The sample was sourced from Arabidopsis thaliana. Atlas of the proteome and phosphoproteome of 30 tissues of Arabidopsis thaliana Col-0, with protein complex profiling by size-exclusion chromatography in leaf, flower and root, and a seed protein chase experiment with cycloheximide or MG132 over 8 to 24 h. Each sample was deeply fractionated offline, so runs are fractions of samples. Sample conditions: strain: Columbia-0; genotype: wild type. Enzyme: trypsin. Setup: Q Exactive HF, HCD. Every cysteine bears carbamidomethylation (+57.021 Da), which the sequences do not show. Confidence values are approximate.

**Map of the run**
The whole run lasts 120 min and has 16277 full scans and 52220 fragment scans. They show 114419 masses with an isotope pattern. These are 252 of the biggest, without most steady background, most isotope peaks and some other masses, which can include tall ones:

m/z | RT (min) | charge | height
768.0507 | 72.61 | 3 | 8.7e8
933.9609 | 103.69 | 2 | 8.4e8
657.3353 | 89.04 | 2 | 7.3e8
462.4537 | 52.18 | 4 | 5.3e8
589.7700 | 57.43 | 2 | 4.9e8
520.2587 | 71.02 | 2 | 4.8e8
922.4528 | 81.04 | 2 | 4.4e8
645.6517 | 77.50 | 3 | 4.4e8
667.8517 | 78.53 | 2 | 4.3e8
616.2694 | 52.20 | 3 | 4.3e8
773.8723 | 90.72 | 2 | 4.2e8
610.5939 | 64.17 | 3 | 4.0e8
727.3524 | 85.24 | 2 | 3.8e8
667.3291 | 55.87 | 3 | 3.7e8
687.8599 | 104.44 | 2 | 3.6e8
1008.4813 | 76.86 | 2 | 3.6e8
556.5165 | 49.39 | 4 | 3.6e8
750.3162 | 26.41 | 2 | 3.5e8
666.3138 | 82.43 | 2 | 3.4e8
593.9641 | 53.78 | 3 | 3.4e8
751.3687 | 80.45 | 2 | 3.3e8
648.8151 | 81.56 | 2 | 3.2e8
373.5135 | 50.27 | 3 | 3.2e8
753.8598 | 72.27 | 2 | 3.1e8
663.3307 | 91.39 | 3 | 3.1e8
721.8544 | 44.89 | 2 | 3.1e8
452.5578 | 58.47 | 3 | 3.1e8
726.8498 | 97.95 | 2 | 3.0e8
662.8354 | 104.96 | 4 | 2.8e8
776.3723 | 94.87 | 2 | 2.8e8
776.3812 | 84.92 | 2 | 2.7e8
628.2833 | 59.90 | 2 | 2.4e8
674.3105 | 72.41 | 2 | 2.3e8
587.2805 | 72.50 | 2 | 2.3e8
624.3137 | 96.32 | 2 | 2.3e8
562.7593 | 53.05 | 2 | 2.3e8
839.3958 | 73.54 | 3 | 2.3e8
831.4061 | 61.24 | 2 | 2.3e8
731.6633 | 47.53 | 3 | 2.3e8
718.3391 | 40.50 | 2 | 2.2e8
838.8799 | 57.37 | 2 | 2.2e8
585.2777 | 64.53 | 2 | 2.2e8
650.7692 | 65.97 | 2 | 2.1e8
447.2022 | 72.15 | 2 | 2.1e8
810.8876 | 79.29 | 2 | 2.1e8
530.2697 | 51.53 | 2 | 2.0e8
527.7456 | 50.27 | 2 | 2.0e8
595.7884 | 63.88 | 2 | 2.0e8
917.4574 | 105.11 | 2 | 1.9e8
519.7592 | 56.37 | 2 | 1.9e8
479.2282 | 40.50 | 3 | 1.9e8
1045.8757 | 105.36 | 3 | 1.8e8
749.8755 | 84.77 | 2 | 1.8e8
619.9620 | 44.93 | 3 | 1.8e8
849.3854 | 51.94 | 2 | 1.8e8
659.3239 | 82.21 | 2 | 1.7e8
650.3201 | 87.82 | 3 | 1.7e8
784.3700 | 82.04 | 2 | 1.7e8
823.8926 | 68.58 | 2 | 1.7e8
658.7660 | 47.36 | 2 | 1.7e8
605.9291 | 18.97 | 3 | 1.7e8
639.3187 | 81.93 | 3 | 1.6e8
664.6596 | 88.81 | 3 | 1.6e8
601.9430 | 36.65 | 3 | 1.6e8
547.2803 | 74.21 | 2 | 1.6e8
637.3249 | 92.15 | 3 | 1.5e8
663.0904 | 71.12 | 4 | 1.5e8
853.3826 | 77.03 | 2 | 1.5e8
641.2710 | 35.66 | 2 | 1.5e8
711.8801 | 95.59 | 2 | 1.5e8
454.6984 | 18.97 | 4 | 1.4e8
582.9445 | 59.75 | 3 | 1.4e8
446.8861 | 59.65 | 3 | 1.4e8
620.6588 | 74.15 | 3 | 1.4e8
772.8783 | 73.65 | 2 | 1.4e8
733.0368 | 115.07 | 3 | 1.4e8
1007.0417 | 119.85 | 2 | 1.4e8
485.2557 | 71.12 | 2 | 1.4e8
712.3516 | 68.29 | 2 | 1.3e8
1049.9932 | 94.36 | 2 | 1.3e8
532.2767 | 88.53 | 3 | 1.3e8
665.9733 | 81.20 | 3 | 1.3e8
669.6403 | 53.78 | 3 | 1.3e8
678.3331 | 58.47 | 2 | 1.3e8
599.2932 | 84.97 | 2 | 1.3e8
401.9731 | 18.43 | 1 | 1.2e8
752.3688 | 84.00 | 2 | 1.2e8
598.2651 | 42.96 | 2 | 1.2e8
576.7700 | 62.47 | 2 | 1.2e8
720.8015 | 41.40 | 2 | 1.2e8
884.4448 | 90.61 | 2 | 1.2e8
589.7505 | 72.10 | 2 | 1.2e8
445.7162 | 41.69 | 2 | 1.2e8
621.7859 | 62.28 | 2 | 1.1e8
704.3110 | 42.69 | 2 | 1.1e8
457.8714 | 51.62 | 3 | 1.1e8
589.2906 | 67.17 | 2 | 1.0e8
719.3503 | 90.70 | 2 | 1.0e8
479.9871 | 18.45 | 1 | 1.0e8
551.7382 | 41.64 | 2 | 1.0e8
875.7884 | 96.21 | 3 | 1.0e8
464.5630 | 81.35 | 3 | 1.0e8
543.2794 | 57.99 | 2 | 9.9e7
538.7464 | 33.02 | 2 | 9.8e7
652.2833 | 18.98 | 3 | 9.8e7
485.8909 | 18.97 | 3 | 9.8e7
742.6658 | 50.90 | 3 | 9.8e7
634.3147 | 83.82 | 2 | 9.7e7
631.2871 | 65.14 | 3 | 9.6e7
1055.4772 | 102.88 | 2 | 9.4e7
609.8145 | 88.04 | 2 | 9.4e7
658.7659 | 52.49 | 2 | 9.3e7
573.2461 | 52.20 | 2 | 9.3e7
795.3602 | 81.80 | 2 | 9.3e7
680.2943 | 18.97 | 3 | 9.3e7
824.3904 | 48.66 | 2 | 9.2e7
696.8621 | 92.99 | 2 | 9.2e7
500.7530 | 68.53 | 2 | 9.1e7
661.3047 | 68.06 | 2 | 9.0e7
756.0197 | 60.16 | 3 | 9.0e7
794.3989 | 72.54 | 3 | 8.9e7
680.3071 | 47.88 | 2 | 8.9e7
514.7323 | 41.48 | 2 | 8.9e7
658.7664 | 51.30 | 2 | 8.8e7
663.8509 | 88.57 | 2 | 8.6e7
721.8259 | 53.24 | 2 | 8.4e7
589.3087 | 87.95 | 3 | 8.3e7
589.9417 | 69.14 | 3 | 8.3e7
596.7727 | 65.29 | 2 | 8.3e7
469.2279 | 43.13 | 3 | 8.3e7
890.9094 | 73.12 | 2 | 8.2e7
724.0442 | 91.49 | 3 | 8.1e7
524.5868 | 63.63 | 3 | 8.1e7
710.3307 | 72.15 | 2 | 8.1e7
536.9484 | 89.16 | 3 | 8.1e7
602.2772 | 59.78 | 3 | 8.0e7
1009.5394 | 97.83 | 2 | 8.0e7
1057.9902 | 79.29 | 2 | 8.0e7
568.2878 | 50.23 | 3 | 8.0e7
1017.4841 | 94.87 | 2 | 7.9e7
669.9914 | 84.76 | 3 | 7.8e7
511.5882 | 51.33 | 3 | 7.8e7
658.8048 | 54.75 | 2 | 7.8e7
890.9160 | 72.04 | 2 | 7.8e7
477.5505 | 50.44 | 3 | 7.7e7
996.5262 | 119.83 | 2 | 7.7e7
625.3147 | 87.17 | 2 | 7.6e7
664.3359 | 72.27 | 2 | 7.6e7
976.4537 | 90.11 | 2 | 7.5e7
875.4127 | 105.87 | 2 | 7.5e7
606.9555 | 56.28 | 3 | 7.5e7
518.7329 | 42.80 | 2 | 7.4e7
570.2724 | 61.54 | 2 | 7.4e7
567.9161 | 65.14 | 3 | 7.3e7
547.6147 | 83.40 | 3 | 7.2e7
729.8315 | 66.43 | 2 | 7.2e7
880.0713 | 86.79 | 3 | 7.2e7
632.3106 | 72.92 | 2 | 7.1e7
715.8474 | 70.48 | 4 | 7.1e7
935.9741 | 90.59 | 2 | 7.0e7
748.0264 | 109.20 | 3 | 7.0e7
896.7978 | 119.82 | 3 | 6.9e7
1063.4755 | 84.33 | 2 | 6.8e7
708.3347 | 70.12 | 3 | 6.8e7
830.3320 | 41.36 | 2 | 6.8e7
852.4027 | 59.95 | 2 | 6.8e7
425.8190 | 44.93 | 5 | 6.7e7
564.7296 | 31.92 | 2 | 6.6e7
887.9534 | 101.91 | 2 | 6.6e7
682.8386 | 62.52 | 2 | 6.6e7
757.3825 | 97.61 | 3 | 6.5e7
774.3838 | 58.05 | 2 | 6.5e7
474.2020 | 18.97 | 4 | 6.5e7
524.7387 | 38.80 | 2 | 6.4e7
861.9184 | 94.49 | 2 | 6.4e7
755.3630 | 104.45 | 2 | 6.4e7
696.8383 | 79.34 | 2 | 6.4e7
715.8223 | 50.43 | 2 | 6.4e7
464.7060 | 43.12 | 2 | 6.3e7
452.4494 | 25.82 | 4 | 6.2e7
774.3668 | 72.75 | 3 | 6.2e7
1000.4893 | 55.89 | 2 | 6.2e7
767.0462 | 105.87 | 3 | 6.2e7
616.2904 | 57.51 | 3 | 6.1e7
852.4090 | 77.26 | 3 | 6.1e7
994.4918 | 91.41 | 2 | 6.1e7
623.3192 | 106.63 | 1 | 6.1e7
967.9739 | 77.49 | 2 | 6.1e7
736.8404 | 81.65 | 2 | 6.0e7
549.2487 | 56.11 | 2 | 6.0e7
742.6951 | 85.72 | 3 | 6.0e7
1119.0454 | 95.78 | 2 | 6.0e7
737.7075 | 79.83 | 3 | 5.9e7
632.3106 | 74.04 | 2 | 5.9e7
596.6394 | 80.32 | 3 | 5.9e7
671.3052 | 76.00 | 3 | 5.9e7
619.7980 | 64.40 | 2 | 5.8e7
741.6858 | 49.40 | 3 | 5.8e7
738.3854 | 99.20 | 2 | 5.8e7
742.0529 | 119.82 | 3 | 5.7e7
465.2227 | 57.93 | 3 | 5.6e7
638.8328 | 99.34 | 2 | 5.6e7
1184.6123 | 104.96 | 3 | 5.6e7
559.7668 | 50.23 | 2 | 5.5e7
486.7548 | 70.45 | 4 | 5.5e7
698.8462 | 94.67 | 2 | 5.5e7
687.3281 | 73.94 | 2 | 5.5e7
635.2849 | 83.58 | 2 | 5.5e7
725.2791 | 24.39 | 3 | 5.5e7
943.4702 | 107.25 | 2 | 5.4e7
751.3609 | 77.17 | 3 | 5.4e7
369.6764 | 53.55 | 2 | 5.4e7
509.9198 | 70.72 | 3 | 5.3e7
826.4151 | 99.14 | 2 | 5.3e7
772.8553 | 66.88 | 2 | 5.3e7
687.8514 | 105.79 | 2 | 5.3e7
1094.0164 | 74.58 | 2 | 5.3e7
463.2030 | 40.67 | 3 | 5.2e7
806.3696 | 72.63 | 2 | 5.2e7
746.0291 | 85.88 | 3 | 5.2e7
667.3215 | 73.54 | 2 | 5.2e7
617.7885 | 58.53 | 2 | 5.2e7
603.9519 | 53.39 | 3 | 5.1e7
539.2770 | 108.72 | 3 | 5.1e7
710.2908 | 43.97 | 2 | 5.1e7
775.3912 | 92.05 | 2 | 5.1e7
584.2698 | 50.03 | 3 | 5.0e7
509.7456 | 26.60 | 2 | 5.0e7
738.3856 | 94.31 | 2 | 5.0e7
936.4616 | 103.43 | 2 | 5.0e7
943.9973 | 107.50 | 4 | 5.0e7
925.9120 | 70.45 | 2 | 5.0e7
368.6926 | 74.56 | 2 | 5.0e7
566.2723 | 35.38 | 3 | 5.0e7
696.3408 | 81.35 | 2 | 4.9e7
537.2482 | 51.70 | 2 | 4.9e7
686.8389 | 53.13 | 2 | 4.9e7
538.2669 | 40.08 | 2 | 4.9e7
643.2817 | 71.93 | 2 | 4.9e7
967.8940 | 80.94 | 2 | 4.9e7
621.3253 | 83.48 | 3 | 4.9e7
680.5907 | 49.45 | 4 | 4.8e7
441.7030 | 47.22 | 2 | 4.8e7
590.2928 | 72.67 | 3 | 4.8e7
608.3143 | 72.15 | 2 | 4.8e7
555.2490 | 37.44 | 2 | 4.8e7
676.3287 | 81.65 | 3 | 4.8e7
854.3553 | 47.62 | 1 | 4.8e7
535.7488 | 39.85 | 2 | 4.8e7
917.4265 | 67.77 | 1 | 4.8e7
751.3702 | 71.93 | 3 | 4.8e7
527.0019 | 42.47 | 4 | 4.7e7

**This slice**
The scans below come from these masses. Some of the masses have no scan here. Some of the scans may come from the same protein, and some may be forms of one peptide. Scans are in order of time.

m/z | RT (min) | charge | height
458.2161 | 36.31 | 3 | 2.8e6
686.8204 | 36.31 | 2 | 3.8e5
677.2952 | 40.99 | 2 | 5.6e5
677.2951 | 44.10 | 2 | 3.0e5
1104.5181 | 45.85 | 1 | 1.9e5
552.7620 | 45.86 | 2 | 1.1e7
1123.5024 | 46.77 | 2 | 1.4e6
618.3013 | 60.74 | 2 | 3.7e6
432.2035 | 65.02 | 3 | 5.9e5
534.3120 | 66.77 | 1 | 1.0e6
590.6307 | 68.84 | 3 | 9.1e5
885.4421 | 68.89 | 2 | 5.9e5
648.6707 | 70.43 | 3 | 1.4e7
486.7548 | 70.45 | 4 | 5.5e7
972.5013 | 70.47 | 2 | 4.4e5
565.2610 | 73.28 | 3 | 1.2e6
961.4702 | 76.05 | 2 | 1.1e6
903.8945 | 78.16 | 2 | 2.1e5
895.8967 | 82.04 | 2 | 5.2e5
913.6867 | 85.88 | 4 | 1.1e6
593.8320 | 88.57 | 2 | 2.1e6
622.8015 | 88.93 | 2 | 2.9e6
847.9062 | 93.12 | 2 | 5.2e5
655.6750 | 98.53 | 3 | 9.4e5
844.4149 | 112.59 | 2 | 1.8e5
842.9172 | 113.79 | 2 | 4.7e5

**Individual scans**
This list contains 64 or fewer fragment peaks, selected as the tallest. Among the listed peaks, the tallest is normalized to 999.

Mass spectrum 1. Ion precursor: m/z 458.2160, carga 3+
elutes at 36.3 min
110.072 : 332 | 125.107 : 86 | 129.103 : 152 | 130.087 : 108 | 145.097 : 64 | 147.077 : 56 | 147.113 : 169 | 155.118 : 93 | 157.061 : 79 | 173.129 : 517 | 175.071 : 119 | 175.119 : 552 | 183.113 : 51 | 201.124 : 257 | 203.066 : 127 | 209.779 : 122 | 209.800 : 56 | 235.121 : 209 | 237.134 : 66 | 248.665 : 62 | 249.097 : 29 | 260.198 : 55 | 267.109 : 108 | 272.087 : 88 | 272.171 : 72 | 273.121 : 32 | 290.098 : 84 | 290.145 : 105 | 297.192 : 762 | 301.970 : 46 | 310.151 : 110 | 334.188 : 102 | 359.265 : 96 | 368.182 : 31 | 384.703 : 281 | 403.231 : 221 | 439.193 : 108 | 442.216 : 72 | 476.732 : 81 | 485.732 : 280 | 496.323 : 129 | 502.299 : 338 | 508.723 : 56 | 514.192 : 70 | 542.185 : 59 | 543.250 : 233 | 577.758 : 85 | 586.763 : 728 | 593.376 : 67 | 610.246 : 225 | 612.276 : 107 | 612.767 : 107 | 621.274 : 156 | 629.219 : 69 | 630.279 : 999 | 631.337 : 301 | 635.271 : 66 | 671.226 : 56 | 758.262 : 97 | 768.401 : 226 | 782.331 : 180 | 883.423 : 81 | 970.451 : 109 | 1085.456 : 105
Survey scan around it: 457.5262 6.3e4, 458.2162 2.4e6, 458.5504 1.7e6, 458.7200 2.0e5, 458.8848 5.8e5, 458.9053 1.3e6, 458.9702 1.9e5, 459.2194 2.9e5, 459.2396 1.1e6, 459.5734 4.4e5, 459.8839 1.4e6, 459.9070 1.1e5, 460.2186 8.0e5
Proposed sequence: LSSDSDHEVLDR (99%)
Assigned peaks: 110.072 (immonium H), 147.077 (int. SS-28), 157.061 (int. SS-18), 173.129 (a2), 175.071 (int. SS), 175.119 (y1), 183.113 (b2-18), 201.124 (b2), 203.066 (int. SD), 249.097 (int. HE-18), 267.109 (int. HE), 272.087 (int. SSD-18), 273.121 (y2-17), 290.098 (int. SSD), 290.145 (y2), 384.703 (y6^2), 403.231 (y3), 442.216 (y7^2), 476.732 (y8-18^2), 485.732 (y8^2), 502.299 (y4), 543.250 (y9^2), 577.758 (y10-18^2), 586.763 (y10^2), 621.274 (y11-18^2), 630.279 (y11^2), 631.337 (y5), 768.401 (y6), 883.423 (y7), 970.451 (y8)
Looks chimeric with: TAHEIDDPHVIK, 3+, precursor 458.90. Ions: 147.113 (y1), 260.198 (y2), 310.151 (b3), 359.265 (y3), 439.193 (b4), 496.323 (y4), 593.376 (y5), 782.331 (b7)

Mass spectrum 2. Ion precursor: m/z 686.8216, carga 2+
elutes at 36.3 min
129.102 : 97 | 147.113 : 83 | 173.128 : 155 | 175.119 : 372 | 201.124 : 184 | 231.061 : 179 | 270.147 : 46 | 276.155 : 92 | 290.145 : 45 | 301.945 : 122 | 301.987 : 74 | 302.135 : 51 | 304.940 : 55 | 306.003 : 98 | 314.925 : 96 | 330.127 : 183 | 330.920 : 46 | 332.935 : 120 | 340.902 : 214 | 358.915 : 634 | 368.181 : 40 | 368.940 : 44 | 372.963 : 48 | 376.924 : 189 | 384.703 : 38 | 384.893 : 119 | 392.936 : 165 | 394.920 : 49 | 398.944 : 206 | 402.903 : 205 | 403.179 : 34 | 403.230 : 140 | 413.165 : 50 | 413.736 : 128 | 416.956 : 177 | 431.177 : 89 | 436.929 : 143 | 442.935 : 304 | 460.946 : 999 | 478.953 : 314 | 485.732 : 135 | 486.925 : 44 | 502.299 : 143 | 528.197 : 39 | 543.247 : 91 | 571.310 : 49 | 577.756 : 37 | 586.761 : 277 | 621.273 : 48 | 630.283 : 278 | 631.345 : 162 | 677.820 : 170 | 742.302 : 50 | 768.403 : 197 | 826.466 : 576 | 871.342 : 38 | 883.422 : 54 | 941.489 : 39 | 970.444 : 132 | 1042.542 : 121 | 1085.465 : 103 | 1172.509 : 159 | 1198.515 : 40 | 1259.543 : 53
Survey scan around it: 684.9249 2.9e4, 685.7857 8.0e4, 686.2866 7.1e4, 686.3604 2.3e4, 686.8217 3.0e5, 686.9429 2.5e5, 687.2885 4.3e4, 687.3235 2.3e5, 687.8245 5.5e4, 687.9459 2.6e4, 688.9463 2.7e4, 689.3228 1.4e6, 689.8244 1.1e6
The same neutral mass as scan 1, at another charge and at about the same time. Shared peaks include that scan's y6, y6^2, y7, y8, y8^2, y9^2, y10^2 and y11^2.
Proposed sequence: LSSDSDHEVLDR (99%)
Assigned peaks: 173.128 (a2), 175.119 (y1), 201.124 (b2), 270.147 (b3-18), 290.145 (y2), 384.703 (y6^2), 403.179 (b4), 403.230 (y3), 485.732 (y8^2), 502.299 (y4), 543.247 (y9^2), 577.756 (y10-18^2), 586.761 (y10^2), 621.273 (y11-18^2), 630.283 (y11^2), 631.345 (y5), 677.820 (precursor-18^2), 742.302 (b7), 768.403 (y6), 871.342 (b8), 883.422 (y7), 970.444 (y8), 1085.465 (y9), 1172.509 (y10), 1198.515 (b11), 1259.543 (y11)

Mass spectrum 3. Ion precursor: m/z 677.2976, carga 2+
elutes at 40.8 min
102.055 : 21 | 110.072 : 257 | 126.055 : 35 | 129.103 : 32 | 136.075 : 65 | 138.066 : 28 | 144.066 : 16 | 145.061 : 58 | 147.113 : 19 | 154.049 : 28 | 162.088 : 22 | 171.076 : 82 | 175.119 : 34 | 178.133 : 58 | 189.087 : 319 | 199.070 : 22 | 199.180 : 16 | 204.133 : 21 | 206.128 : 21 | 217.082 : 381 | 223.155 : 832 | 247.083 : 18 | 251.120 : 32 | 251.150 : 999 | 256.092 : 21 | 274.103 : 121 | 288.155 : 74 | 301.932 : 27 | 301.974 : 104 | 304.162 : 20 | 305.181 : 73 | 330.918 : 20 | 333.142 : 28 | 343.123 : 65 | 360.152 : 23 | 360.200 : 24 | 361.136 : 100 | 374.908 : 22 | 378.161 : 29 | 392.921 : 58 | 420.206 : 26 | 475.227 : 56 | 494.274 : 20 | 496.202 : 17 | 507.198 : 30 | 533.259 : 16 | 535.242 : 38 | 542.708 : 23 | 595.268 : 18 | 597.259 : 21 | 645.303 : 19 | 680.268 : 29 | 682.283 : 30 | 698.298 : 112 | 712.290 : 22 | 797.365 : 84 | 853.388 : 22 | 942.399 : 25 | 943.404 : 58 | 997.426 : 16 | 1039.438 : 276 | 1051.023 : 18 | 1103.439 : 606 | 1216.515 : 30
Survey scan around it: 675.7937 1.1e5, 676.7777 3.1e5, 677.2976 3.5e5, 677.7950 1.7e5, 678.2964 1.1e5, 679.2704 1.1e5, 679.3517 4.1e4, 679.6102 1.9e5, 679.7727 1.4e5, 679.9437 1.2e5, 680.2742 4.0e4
Proposed sequence: HLPMYDEM(+15.99)SSK (95%)
Assigned peaks: 102.055 (immonium E), 110.072 (immonium H), 129.103 (y1-18), 136.075 (immonium Y), 147.113 (y1), 223.155 (a2), 251.150 (b2), 533.259 (y5-64), 597.259 (y5), 712.290 (y6), 1039.438 (y9-64), 1103.439 (y9), 1216.515 (y10)

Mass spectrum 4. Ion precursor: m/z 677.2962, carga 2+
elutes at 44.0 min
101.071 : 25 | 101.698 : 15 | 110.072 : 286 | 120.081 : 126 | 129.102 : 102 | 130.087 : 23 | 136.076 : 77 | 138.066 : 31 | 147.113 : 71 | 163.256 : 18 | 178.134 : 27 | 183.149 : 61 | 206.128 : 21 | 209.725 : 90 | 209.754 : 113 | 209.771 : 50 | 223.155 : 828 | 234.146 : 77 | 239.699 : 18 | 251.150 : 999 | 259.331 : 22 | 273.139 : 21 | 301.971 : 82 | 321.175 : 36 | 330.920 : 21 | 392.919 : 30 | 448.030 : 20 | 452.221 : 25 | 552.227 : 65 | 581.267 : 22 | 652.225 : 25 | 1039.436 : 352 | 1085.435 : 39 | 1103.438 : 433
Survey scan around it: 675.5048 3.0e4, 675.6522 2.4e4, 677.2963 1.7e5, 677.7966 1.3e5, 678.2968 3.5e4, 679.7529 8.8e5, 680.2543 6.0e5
Same precursor as scan 3, but 3 min later. A modification may sit on another residue here, which would move the fragments between the two sites. Shared peaks include that scan's b2, y1 and y9.
Proposed sequence: HLPM(+15.99)YDEMSSK (98%)
Assigned peaks: 110.072 (immonium H), 129.102 (y1-18), 130.087 (y1-17), 136.076 (immonium Y), 147.113 (y1), 223.155 (a2), 234.146 (y2), 251.150 (b2), 321.175 (y3), 452.221 (y4), 552.227 (y9^2), 581.267 (y5), 1039.436 (y9-64), 1085.435 (y9-18), 1103.438 (y9)

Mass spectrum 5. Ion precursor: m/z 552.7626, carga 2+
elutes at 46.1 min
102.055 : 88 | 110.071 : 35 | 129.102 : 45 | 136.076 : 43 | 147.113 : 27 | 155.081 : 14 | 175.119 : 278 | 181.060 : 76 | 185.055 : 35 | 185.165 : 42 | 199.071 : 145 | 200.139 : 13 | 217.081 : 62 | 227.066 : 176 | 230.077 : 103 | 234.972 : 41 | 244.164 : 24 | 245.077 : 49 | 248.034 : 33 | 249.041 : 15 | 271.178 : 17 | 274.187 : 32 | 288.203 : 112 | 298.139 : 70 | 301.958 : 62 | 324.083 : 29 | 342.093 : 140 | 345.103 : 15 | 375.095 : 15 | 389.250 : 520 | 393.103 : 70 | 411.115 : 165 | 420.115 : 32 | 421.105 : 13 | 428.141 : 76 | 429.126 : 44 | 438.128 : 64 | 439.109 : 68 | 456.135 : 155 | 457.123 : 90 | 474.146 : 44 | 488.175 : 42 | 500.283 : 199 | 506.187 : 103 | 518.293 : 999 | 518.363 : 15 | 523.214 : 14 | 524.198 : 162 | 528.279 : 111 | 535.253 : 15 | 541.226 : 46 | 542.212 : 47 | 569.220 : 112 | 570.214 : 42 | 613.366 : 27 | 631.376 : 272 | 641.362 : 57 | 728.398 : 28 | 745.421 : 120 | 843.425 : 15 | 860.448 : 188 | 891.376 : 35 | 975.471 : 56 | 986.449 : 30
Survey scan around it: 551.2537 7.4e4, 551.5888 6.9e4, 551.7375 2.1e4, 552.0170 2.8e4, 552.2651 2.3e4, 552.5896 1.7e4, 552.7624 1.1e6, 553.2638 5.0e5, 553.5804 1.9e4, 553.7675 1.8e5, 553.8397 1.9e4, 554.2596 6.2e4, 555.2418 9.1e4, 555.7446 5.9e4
Proposed sequence: EDDNIETIR (99%)
Assigned peaks: 102.055 (a1), 175.119 (y1), 217.081 (a2), 227.066 (b2-18), 230.077 (int. DN), 245.077 (b2), 271.178 (y2-17), 288.203 (y2), 342.093 (b3-18), 345.103 (int. DDN), 389.250 (y3), 456.135 (b4-18), 457.123 (b4-17), 474.146 (b4), 500.283 (y4-18), 518.293 (y4), 569.220 (b5-18), 613.366 (y5-18), 631.376 (y5), 728.398 (y6-17), 745.421 (y6), 843.425 (y7-17), 860.448 (y7), 975.471 (y8)

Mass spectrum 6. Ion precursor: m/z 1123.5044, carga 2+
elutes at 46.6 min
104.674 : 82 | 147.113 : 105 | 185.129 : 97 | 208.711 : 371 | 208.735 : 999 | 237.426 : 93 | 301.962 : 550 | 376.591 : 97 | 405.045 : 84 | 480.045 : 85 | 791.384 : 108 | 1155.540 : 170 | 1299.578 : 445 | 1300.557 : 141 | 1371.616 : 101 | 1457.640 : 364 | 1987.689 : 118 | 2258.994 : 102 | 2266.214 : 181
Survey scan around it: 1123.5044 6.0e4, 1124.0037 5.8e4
Proposed sequence: IATETDSASAGSSNYSGEEIEK (60%); alternatively another sequence or form (40%)
Assigned peaks: 147.113 (y1), 185.129 (b2), 791.384 (y7), 1299.578 (y12), 1457.640 (y14)

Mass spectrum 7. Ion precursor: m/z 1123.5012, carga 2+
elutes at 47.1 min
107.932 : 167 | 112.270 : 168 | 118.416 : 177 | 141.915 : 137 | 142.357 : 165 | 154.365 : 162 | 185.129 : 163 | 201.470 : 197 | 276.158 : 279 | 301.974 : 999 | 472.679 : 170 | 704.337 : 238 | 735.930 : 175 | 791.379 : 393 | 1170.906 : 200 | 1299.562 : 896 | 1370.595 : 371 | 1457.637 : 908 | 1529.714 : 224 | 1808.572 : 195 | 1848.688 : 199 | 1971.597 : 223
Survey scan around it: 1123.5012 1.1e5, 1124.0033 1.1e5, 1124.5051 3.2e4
Proposed sequence: IATETDSASAGSSNYSGEEIEK (90%)
Assigned peaks: 185.129 (b2), 276.158 (y2), 704.337 (y6), 791.379 (y7), 1299.562 (y12), 1370.595 (y13), 1457.637 (y14)

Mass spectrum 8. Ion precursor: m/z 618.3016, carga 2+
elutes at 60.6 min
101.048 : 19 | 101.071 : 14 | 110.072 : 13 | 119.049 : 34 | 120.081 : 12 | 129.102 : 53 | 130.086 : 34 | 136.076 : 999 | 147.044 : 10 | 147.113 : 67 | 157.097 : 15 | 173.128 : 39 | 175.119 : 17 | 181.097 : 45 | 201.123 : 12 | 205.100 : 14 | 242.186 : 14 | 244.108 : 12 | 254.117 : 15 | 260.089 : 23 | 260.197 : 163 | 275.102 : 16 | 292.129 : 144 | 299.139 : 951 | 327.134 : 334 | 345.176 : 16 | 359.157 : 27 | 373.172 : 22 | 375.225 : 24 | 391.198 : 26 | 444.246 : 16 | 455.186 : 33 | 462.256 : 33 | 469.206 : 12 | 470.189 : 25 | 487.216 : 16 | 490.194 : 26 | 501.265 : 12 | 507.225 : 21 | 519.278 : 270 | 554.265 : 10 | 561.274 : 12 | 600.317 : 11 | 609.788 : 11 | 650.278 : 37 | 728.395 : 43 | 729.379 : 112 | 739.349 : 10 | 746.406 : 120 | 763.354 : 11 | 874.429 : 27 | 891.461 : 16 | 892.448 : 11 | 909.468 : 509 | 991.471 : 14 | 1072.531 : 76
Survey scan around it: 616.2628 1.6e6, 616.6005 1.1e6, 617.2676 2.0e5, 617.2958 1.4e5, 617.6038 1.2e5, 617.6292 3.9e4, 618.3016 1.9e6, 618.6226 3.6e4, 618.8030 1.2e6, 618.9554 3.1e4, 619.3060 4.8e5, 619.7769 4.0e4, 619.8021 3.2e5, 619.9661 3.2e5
Proposed sequence: YYYQVGSDLK (99%)
Assigned peaks: 101.071 (immonium Q), 129.102 (y1-18), 130.086 (y1-17), 136.076 (immonium Y), 147.113 (y1), 157.097 (int. VG), 242.186 (y2-18), 260.089 (int. GSD), 260.197 (y2), 292.129 (int. YQ), 299.139 (a2), 327.134 (b2), 359.157 (int. VGSD), 373.172 (int. GSDL), 375.225 (y3), 391.198 (int. YQV), 444.246 (y4-18), 462.256 (y4), 490.194 (b3), 501.265 (y5-18), 519.278 (y5), 554.265 (int. YYQV), 609.788 (precursor-17^2), 728.395 (y7-18), 729.379 (y7-17), 746.406 (y7), 891.461 (y8-18), 892.448 (y8-17), 909.468 (y8), 1072.531 (y9)

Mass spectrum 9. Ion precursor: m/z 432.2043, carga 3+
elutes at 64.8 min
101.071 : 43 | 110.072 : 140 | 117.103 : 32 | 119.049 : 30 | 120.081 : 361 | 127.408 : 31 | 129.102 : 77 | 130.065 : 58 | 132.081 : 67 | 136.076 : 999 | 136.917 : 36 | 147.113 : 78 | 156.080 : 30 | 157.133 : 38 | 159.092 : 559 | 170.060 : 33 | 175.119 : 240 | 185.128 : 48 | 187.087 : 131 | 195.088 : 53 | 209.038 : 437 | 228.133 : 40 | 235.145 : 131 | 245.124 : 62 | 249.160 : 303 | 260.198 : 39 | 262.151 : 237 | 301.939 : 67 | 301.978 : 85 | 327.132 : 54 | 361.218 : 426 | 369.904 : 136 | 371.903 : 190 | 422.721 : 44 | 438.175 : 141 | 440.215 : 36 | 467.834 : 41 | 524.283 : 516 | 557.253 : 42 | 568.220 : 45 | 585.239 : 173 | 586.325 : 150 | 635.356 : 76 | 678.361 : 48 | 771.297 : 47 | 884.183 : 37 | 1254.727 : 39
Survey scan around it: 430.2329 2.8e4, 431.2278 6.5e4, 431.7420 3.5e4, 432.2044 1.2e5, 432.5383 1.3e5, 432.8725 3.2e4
Proposed sequence: GHNEFWYVSR (99%)
Assigned peaks: 110.072 (immonium H), 120.081 (immonium F), 136.076 (immonium Y), 159.092 (immonium W), 175.119 (y1), 195.088 (b2), 245.124 (y2-17), 262.151 (y2), 361.218 (y3), 438.175 (b4), 524.283 (y4), 568.220 (b5-17), 585.239 (b5)

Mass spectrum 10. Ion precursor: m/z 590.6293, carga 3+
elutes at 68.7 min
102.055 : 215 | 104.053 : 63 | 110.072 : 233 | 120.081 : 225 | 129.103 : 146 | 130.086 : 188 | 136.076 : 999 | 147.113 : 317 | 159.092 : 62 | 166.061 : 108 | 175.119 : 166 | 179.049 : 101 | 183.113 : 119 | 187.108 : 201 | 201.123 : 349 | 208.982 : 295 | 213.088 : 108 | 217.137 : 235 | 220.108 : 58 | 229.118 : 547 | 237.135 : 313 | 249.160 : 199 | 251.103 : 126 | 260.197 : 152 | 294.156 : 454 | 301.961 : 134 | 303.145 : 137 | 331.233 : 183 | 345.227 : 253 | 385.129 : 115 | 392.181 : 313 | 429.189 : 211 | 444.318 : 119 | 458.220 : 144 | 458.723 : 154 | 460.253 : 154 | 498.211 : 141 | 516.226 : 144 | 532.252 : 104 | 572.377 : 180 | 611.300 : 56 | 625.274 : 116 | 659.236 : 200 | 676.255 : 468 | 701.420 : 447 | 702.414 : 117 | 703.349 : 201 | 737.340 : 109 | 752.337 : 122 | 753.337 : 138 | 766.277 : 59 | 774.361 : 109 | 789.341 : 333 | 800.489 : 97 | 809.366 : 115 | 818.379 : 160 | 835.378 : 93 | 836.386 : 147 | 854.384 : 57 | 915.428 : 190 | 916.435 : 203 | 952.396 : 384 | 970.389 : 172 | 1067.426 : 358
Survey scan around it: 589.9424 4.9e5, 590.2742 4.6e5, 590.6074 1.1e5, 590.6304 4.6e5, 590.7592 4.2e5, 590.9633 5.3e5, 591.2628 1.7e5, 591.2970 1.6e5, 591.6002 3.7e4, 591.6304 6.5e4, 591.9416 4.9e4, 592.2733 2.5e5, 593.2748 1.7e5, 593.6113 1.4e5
Proposed sequence: VHGW(+15.99)ETEDVEQIAIK (75%); alternatively another sequence or form (25%)
Assigned peaks: 102.055 (immonium E), 110.072 (immonium H), 129.103 (y1-18), 130.086 (y1-17), 147.113 (y1), 159.092 (immonium W), 237.135 (b2), 260.197 (y2), 294.156 (b3), 331.233 (y3), 444.318 (y4), 572.377 (y5), 625.274 (b5), 701.420 (y6), 800.489 (y7), 970.389 (b8)

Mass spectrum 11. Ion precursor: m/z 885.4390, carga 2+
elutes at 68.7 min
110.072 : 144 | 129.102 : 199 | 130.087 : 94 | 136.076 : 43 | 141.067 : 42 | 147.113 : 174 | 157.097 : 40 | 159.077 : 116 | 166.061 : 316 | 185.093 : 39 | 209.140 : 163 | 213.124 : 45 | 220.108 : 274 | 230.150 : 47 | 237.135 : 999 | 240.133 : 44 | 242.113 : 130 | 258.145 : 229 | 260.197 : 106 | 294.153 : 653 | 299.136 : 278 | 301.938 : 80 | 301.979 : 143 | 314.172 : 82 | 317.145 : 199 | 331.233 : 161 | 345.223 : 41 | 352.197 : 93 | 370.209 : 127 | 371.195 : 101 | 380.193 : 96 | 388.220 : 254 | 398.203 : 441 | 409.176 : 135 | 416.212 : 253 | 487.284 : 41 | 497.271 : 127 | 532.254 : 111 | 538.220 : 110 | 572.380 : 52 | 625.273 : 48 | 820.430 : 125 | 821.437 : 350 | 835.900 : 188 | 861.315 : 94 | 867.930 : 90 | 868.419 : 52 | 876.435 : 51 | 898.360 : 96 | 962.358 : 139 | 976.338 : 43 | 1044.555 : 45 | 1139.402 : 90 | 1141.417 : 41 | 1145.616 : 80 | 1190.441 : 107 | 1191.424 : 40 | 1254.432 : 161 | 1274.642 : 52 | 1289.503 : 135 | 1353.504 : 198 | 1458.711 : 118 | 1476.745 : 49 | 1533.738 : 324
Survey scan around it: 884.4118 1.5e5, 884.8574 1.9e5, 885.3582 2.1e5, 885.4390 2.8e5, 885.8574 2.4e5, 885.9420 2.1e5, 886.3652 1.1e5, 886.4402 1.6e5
Proposed sequence: VHGW(+15.99)ETEDVEQIAIK (90%)
Assigned peaks: 110.072 (immonium H), 129.102 (y1-18), 130.087 (y1-17), 147.113 (y1), 209.140 (a2), 237.135 (b2), 260.197 (y2), 294.153 (b3), 331.233 (y3), 371.195 (int. EQI), 572.380 (y5), 625.273 (b5), 835.900 (y14^2), 876.435 (precursor-18^2), 1044.555 (y9), 1145.616 (y10), 1274.642 (y11), 1458.711 (y12-18), 1476.745 (y12), 1533.738 (y13)

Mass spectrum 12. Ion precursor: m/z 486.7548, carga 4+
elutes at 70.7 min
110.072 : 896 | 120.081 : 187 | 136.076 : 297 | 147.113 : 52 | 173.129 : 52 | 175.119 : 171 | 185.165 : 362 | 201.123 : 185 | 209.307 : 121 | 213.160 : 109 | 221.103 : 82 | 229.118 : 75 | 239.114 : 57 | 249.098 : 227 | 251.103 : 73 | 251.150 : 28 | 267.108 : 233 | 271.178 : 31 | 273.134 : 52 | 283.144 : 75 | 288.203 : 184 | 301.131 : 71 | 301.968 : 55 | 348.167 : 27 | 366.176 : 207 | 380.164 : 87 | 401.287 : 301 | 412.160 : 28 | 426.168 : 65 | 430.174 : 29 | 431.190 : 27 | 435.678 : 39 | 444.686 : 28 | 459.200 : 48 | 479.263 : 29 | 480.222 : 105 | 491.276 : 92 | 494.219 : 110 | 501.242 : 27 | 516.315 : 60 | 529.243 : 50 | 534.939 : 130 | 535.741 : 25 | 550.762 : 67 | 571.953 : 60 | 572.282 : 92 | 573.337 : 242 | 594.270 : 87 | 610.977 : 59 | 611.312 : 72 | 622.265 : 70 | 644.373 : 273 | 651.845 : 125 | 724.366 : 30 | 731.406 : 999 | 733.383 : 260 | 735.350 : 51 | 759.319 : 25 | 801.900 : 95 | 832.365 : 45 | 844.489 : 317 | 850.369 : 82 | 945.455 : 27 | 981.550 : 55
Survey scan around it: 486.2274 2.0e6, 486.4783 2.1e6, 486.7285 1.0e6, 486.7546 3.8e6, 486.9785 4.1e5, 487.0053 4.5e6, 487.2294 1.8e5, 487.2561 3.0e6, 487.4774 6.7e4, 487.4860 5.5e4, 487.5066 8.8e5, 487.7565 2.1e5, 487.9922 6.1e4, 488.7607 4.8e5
Proposed sequence: IVEHYGYTHLSAGDLLR (99%)
Assigned peaks: 110.072 (immonium H), 136.076 (immonium Y), 173.129 (int. LS-28), 175.119 (y1), 185.165 (a2), 201.123 (int. LS), 213.160 (b2), 221.103 (int. TH-18), 229.118 (int. VE), 239.114 (int. TH), 249.098 (int. EH-18), 251.150 (int. HL), 267.108 (int. EH), 271.178 (y2-17), 273.134 (int. HY-28), 288.203 (y2), 301.131 (int. HY), 348.167 (int. VEH-18), 366.176 (int. VEH), 401.287 (y3), 412.160 (int. EHY-18), 430.174 (int. EHY), 459.200 (int. GYTH), 479.263 (b4), 491.276 (y9^2), 516.315 (y4), 529.243 (int. VEHY), 534.939 (y14^3), 550.762 (b9^2), 573.337 (y5), 610.977 (y16^3), 611.312 (y16^3 M+1), 644.373 (y6), 651.845 (y12^2), 724.366 (y13-18^2), 731.406 (y7), 733.383 (y13^2), 801.900 (y14^2), 844.489 (y8), 945.455 (b8-18), 981.550 (y9)

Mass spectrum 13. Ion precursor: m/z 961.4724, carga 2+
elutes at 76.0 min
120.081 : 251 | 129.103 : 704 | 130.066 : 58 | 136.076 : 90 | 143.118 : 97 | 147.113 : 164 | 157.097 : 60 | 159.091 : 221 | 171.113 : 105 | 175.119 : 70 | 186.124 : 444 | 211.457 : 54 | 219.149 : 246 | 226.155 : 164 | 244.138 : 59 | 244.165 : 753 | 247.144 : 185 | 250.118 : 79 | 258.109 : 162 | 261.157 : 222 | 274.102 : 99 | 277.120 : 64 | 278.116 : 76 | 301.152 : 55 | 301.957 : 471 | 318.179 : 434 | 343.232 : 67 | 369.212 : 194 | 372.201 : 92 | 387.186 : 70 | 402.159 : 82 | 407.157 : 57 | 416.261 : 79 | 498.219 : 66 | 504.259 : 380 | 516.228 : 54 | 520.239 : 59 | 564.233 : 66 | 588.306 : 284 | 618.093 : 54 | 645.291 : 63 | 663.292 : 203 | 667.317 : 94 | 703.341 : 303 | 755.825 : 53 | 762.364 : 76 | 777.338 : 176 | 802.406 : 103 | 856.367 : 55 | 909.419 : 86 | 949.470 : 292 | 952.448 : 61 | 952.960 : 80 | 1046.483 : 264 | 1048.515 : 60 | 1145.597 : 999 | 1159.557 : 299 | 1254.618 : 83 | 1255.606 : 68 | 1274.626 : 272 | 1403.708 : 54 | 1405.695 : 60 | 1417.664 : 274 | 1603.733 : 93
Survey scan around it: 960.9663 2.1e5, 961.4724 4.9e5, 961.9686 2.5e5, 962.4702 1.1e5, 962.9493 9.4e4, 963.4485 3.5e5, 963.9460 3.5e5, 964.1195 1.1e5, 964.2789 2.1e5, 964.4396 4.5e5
Proposed sequence: FVSGEQEPVFVDGDLQR (99%)
Assigned peaks: 120.081 (immonium F), 175.119 (y1), 219.149 (a2), 247.144 (b2), 274.102 (int. SGE), 402.159 (int. SGEQ), 416.261 (y3), 520.239 (b5), 588.306 (y5), 703.341 (y6), 777.338 (b7), 802.406 (y7), 949.470 (y8), 952.448 (precursor-18^2), 952.960 (precursor-17^2), 1145.597 (y10), 1274.626 (y11)

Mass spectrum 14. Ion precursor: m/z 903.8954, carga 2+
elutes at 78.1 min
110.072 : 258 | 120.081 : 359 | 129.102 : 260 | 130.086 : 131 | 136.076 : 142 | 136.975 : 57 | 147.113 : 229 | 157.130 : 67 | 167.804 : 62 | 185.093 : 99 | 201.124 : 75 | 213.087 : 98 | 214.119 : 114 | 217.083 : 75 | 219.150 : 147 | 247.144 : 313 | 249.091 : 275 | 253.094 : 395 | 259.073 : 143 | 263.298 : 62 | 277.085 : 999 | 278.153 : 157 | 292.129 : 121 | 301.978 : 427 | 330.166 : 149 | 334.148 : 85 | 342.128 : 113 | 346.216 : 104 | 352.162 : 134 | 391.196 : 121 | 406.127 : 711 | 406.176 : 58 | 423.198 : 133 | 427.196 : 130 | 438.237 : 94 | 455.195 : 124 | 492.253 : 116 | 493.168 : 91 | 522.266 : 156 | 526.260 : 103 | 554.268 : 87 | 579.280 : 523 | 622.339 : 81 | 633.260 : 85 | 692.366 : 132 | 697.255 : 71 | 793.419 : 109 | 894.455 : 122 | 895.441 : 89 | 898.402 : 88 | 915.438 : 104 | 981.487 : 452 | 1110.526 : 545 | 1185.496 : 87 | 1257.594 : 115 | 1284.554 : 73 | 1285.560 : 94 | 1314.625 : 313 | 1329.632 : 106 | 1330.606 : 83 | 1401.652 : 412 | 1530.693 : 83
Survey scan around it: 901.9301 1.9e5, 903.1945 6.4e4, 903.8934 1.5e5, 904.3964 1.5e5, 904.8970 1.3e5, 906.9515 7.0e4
Proposed sequence: M(+15.99)EESGFESTTISDVMK (99%)
Assigned peaks: 120.081 (immonium F), 129.102 (y1-18), 130.086 (y1-17), 147.113 (y1), 201.124 (int. IS), 213.087 (b2-64), 217.083 (int. ES), 249.091 (a2), 259.073 (b2-18), 277.085 (b2), 278.153 (y2), 292.129 (int. SGF), 342.128 (b3-64), 406.127 (b3), 492.253 (y4), 493.168 (b4), 579.280 (y5), 692.366 (y6), 697.255 (b6), 793.419 (y7), 894.455 (y8), 981.487 (y9), 1110.526 (y10), 1257.594 (y11), 1314.625 (y12), 1401.652 (y13), 1530.693 (y14)

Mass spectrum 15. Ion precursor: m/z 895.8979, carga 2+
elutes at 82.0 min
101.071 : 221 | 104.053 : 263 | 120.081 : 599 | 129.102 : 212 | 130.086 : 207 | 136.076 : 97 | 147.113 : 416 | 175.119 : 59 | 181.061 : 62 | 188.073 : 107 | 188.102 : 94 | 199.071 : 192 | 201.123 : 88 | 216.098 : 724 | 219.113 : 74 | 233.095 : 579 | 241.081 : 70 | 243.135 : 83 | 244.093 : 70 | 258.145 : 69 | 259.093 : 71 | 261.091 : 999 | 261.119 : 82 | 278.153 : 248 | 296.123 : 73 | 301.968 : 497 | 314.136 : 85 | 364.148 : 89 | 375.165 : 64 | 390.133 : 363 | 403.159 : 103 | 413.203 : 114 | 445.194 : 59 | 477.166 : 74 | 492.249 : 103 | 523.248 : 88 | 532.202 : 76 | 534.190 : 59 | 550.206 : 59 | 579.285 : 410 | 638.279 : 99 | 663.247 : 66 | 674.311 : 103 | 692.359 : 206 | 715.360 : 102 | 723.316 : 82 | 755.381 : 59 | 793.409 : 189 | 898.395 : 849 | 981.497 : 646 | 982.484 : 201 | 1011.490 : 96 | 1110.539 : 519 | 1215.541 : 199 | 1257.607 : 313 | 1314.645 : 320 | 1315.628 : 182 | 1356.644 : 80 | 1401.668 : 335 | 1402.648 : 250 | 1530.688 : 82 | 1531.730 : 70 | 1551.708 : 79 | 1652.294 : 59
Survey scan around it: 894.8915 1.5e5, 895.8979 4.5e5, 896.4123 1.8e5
Compared with scan 14, the neutral mass is about 15.99 Da lighter. Shared peaks include scan 14's y6, y7, y9, y10, y11, y12, y13 and y14. Shifted by that mass: that scan's b2 to 261.091, b3 to 390.133, b4 to 477.166.
Proposed sequence: MEESGFESTTISDVMK (99%)
Assigned peaks: 104.053 (immonium M), 120.081 (immonium F), 129.102 (y1-18), 130.086 (y1-17), 147.113 (y1), 201.123 (int. IS), 233.095 (a2), 241.081 (int. EE-18), 259.093 (int. EE), 261.091 (b2), 278.153 (y2), 364.148 (int. FES), 390.133 (b3), 477.166 (b4), 492.249 (y4), 534.190 (b5), 579.285 (y5), 663.247 (b6-18), 692.359 (y6), 793.409 (y7), 981.497 (y9), 1110.539 (y10), 1257.607 (y11), 1314.645 (y12), 1401.668 (y13), 1530.688 (y14)

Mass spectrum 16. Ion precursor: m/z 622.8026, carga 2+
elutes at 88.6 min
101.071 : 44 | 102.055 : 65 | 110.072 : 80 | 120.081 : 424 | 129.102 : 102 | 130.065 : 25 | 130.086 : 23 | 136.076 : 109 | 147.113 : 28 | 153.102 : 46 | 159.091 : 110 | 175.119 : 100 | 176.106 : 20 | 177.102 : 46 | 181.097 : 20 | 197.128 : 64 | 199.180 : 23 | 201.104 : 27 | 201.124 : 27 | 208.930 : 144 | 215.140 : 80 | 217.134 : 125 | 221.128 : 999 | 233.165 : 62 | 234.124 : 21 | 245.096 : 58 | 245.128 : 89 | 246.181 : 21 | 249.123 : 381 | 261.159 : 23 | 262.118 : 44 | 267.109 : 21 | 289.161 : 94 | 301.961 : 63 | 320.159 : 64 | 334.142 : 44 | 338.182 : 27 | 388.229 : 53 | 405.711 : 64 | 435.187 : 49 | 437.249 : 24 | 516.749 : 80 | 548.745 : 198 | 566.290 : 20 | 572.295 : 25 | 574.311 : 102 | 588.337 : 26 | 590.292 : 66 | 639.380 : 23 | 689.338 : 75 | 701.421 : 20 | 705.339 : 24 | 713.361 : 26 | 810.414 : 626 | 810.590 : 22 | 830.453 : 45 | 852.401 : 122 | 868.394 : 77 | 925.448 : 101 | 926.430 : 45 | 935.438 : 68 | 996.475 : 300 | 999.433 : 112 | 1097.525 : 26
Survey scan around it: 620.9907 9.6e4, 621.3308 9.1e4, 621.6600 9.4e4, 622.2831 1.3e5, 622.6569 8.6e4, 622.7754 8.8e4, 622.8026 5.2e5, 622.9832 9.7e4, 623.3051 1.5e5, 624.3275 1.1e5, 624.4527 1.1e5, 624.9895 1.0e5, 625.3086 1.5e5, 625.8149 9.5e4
Proposed sequence: TFADPFEVYR (99%)
Assigned peaks: 102.055 (immonium E), 120.081 (immonium F), 136.076 (immonium Y), 175.119 (y1), 221.128 (a2), 249.123 (b2), 320.159 (b3), 334.142 (int. FAD), 338.182 (y2), 405.711 (y6^2), 435.187 (b4), 437.249 (y3), 566.290 (y4), 713.361 (y5), 810.414 (y6), 925.448 (y7), 996.475 (y8)
Looks chimeric with: FPM(+15.99)YDWVGGR, 2+, precursor 622.28. Ions: 245.128 (b2), 289.161 (y3), 388.229 (y4), 574.311 (y5), 689.338 (y6), 852.401 (y7), 999.433 (y8)

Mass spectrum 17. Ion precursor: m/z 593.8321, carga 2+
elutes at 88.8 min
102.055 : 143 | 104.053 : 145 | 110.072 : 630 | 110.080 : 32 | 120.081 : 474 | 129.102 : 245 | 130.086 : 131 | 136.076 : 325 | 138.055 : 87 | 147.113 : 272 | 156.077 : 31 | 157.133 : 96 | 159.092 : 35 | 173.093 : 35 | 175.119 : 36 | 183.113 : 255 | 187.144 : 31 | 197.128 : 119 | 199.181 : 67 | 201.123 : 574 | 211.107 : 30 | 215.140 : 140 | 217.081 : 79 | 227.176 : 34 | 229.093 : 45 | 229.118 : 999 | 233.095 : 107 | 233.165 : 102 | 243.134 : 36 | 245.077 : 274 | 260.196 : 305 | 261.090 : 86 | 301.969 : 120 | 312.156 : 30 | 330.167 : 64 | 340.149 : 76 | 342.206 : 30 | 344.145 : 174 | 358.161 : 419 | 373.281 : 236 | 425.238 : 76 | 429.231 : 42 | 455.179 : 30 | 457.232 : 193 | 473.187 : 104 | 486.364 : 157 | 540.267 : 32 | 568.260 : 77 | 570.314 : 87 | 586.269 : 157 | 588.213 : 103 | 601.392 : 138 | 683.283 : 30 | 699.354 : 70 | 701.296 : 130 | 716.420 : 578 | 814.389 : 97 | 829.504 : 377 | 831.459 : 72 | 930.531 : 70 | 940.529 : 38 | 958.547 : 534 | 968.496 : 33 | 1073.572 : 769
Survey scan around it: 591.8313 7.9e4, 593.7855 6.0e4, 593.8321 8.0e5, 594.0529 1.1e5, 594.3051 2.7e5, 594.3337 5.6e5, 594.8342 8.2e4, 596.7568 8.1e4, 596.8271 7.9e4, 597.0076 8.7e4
Proposed sequence: IDEIDDIILK (99%)
Assigned peaks: 102.055 (immonium E), 129.102 (y1-18), 130.086 (y1-17), 147.113 (y1), 199.181 (int. II-28), 201.123 (a2), 211.107 (b2-18), 215.140 (int. EI-28), 217.081 (int. DE-28), 227.176 (int. II), 229.118 (b2), 243.134 (int. EI), 245.077 (int. DE), 260.196 (y2), 330.167 (a3), 340.149 (b3-18), 344.145 (int. IDD), 358.161 (b3), 373.281 (y3), 457.232 (int. IDDI), 473.187 (int. DEID), 486.364 (y4), 568.260 (b5-18), 586.269 (b5), 601.392 (y5), 683.283 (b6-18), 701.296 (b6), 716.420 (y6), 814.389 (b7), 829.504 (y7), 940.529 (y8-18), 958.547 (y8), 1073.572 (y9)

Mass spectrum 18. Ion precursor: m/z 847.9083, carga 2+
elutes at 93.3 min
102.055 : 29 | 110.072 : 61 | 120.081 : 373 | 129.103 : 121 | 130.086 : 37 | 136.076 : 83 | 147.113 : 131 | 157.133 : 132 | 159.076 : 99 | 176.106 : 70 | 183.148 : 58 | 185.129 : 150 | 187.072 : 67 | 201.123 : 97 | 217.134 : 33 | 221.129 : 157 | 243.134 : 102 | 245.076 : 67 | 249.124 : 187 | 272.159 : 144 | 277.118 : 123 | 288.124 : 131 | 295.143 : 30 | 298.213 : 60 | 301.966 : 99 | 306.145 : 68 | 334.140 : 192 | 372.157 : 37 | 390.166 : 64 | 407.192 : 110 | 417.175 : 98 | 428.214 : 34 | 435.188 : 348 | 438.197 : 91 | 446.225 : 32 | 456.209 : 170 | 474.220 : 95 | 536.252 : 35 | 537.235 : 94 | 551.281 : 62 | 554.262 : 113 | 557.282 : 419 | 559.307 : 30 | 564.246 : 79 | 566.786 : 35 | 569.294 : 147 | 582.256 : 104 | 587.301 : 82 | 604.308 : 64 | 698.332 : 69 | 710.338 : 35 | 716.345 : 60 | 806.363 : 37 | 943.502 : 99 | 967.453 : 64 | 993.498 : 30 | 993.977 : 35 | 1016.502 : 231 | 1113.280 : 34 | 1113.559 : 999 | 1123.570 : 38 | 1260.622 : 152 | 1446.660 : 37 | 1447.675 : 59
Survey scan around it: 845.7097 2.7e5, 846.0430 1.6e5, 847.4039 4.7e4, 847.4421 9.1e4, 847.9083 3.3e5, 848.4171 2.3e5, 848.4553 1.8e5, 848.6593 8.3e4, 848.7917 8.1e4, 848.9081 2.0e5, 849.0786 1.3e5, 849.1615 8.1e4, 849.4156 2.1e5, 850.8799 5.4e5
Proposed sequence: FTGEFPPLSDEAWAK (99%)
Assigned peaks: 102.055 (immonium E), 120.081 (immonium F), 129.103 (y1-18), 130.086 (y1-17), 147.113 (y1), 159.076 (int. TG), 187.072 (int. GE), 201.123 (y2-17), 221.129 (a2), 245.076 (int. DE), 249.124 (b2), 277.118 (int. EF), 306.145 (b3), 334.140 (int. GEF), 407.192 (a4), 417.175 (b4-18), 435.188 (b4), 554.262 (a5), 557.282 (y10^2), 564.246 (b5-18), 582.256 (b5), 604.308 (y5), 806.363 (y7), 1016.502 (y9), 1113.559 (y10), 1260.622 (y11)

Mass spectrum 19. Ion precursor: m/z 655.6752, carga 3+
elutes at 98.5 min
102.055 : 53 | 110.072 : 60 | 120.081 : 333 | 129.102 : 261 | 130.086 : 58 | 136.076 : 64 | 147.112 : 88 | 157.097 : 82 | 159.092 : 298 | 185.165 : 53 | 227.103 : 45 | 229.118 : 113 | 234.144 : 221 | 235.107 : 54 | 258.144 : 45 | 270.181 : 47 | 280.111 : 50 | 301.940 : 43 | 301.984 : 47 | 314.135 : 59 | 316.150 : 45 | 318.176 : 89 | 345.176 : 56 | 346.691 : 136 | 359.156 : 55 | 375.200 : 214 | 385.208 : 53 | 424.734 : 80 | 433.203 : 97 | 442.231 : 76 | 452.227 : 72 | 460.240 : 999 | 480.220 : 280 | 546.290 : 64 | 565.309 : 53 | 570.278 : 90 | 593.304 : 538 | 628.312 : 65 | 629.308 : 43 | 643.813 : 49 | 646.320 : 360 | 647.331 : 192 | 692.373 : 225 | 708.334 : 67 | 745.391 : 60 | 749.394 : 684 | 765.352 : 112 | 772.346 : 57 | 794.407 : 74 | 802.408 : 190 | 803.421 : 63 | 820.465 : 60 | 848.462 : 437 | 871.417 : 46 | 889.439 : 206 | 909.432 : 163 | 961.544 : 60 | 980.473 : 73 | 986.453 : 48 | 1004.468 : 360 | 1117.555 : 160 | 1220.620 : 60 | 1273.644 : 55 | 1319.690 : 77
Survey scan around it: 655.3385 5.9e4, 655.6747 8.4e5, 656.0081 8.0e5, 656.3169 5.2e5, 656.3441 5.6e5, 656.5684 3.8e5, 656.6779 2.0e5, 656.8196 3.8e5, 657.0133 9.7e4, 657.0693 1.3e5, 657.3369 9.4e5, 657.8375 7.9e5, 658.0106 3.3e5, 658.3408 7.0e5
Proposed sequence: HGDGIIVGVLDSGVWPESK (99%)
Assigned peaks: 102.055 (immonium E), 110.072 (immonium H), 129.102 (y1-18), 130.086 (y1-17), 147.112 (y1), 157.097 (int. VG), 159.092 (immonium W), 227.103 (int. PE), 229.118 (int. LD), 234.144 (y2), 270.181 (int. IVG), 314.135 (int. PES), 316.150 (int. LDS), 345.176 (y3-18), 346.691 (b7^2), 359.156 (int. DSGV), 375.200 (b8^2), 385.208 (int. GVLD), 424.734 (b9^2), 442.231 (y4-18), 452.227 (a5), 460.240 (y4), 480.220 (b5), 565.309 (a6), 593.304 (b6), 628.312 (y5-18), 646.320 (y5), 692.373 (b7), 745.391 (y6), 749.394 (b8), 802.408 (y7), 820.465 (a9), 848.462 (b9), 889.439 (y8), 961.544 (b10), 986.453 (y9-18), 1004.468 (y9), 1117.555 (y10), 1220.620 (b13), 1273.644 (y12), 1319.690 (b14)

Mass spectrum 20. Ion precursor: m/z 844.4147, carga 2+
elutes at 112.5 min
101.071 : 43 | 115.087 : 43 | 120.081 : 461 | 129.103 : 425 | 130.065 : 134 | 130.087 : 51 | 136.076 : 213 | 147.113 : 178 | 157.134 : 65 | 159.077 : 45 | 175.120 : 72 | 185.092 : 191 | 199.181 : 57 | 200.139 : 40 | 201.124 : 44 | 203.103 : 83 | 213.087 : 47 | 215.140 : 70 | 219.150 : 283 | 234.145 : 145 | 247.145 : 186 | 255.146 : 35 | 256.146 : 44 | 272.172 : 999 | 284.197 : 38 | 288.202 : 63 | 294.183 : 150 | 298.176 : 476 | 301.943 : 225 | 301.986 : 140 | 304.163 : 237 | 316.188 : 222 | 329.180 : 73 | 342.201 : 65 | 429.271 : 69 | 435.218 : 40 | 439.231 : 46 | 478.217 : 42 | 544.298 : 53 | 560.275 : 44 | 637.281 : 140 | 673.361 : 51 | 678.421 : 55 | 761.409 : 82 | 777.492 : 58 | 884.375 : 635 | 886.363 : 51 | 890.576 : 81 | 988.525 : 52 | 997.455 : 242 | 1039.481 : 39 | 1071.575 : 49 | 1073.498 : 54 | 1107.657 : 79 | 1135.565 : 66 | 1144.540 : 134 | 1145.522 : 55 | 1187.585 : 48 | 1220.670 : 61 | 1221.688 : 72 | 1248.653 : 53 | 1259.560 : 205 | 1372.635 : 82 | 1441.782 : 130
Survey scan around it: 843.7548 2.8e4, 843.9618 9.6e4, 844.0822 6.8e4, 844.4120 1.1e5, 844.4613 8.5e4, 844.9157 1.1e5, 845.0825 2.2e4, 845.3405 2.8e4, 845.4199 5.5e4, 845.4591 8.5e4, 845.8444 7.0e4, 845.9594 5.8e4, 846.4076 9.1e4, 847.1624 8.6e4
Proposed sequence: TTLLDFIGW(+3.99)SDNSSK (90%)
Assigned peaks: 120.081 (immonium F), 129.103 (y1-18), 130.087 (y1-17), 147.113 (y1), 185.092 (b2-18), 203.103 (b2), 215.140 (int. TL), 234.145 (y2), 298.176 (b3-18), 316.188 (b3), 342.201 (int. LLD), 429.271 (b4), 435.218 (y4), 544.298 (b5), 637.281 (y6), 673.361 (b6-18), 884.375 (y8), 997.455 (y9), 1144.540 (y10), 1259.560 (y11), 1372.635 (y12)

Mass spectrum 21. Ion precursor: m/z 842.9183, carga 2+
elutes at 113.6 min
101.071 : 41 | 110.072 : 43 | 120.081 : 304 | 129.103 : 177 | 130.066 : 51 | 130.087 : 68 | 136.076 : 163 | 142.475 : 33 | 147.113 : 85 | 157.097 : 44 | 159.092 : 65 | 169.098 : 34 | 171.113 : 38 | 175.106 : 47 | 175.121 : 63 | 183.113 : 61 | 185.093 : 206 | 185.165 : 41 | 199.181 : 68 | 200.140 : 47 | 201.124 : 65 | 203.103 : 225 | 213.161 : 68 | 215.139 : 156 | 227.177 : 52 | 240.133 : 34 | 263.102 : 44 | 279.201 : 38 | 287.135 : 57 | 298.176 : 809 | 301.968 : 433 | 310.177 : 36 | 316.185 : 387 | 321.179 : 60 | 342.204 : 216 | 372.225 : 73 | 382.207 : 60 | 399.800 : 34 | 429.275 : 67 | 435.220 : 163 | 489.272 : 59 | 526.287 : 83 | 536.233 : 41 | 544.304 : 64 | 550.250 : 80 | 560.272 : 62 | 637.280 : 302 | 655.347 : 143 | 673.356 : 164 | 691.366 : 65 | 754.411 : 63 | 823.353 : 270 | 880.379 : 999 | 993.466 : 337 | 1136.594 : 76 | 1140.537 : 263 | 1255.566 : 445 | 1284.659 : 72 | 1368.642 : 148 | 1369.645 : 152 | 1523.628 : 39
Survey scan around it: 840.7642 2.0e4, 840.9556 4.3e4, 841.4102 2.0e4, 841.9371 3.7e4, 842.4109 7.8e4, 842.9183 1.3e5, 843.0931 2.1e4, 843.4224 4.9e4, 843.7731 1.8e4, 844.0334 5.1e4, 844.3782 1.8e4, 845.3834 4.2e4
Proposed sequence: TTLLDFIGWSDNSSK selected as M+1 (99%)
Assigned peaks: 120.081 (immonium F), 129.103 (y1-18), 130.087 (y1-17), 147.113 (y1), 159.092 (immonium W), 171.113 (int. IG), 175.106 (a2), 185.093 (b2-18), 199.181 (int. LL-28), 203.103 (b2), 215.139 (int. TL), 227.177 (int. LL), 263.102 (int. DF), 298.176 (b3-18), 316.185 (b3), 321.179 (y3), 342.204 (int. LLD), 429.275 (b4), 435.220 (y4), 489.272 (int. LLDF), 526.287 (b5-18), 544.304 (b5), 550.250 (y5), 637.280 (y6), 673.356 (b6-18), 691.366 (b6), 823.353 (y7), 880.379 (y8), 993.466 (y9), 1140.537 (y10), 1255.566 (y11), 1368.642 (y12), 1369.645 (y12 M+1)

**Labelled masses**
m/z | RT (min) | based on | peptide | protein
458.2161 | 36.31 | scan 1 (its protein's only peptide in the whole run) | LSSDSDHEVLDR | VLN1 (rests on one peptide)
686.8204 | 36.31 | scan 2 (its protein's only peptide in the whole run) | LSSDSDHEVLDR | VLN1 (rests on one peptide)
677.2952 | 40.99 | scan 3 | HLPMYDEM(+15.99)SSK | ADK2
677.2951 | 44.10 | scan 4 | HLPM(+15.99)YDEMSSK | ADK2
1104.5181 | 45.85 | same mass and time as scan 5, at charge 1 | EDDNIETIR | UMK3
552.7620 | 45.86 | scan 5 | EDDNIETIR | UMK3
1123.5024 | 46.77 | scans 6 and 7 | IATETDSASAGSSNYSGEEIEK | ROPGEF9
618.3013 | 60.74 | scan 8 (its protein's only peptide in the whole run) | YYYQVGSDLK | PAP9 (rests on one peptide)
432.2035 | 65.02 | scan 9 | GHNEFWYVSR | ROPGEF9 (or a close relative)
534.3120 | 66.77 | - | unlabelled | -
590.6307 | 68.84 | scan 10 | VHGW(+15.99)ETEDVEQIAIK (uncertain) | ADK2, if the peptide is right
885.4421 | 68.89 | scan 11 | VHGW(+15.99)ETEDVEQIAIK | ADK2
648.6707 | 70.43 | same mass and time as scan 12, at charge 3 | IVEHYGYTHLSAGDLLR | UMK3
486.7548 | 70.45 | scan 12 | IVEHYGYTHLSAGDLLR | UMK3
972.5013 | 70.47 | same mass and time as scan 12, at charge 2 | IVEHYGYTHLSAGDLLR | UMK3
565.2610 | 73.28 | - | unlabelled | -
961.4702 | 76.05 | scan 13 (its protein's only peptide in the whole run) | FVSGEQEPVFVDGDLQR | SAG113 (rests on one peptide)
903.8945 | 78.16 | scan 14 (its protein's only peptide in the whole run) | M(+15.99)EESGFESTTISDVMK | chorismate mutase (A0A7G2FDR8) (rests on one peptide)
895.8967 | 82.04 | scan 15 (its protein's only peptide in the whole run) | MEESGFESTTISDVMK | chorismate mutase (A0A7G2FDR8) (rests on one peptide)
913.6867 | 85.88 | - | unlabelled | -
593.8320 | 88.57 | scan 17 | IDEIDDIILK | FTSHI5
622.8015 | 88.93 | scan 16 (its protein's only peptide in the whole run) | TFADPFEVYR | ASA1 (rests on one peptide)
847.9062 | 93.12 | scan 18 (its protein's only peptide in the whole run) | FTGEFPPLSDEAWAK | COX15 (rests on one peptide)
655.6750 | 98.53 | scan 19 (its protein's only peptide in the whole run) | HGDGIIVGVLDSGVWPESK | SBT5.6 (rests on one peptide)
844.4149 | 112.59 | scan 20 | TTLLDFIGW(+3.99)SDNSSK | ROPGEF9
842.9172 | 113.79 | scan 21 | TTLLDFIGWSDNSSK selected as M+1 | ROPGEF9

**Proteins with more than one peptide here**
- Scans 3, 4 and 11: 2 peptides of Adenosine kinase 2 (ADK2, Q9LZG0). These scans cover residues 47-57 and 233-247 of its 345 residues. Scan 10 may belong here too.
- Scans 5 and 12: 2 peptides of UMP-CMP kinase 3 (UMK3, O04905). These scans cover residues 34-50 and 142-150 of its 202 residues.
- Scans 7, 9, 20 and 21: 3 peptides of Rop guanine nucleotide exchange factor 9 (ROPGEF9, Q9SVQ3). These scans cover residues 197-206, 437-458 and 467-481 of its 517 residues. 1 of the peptides could also come from a close relative. Scan 6 may belong here too.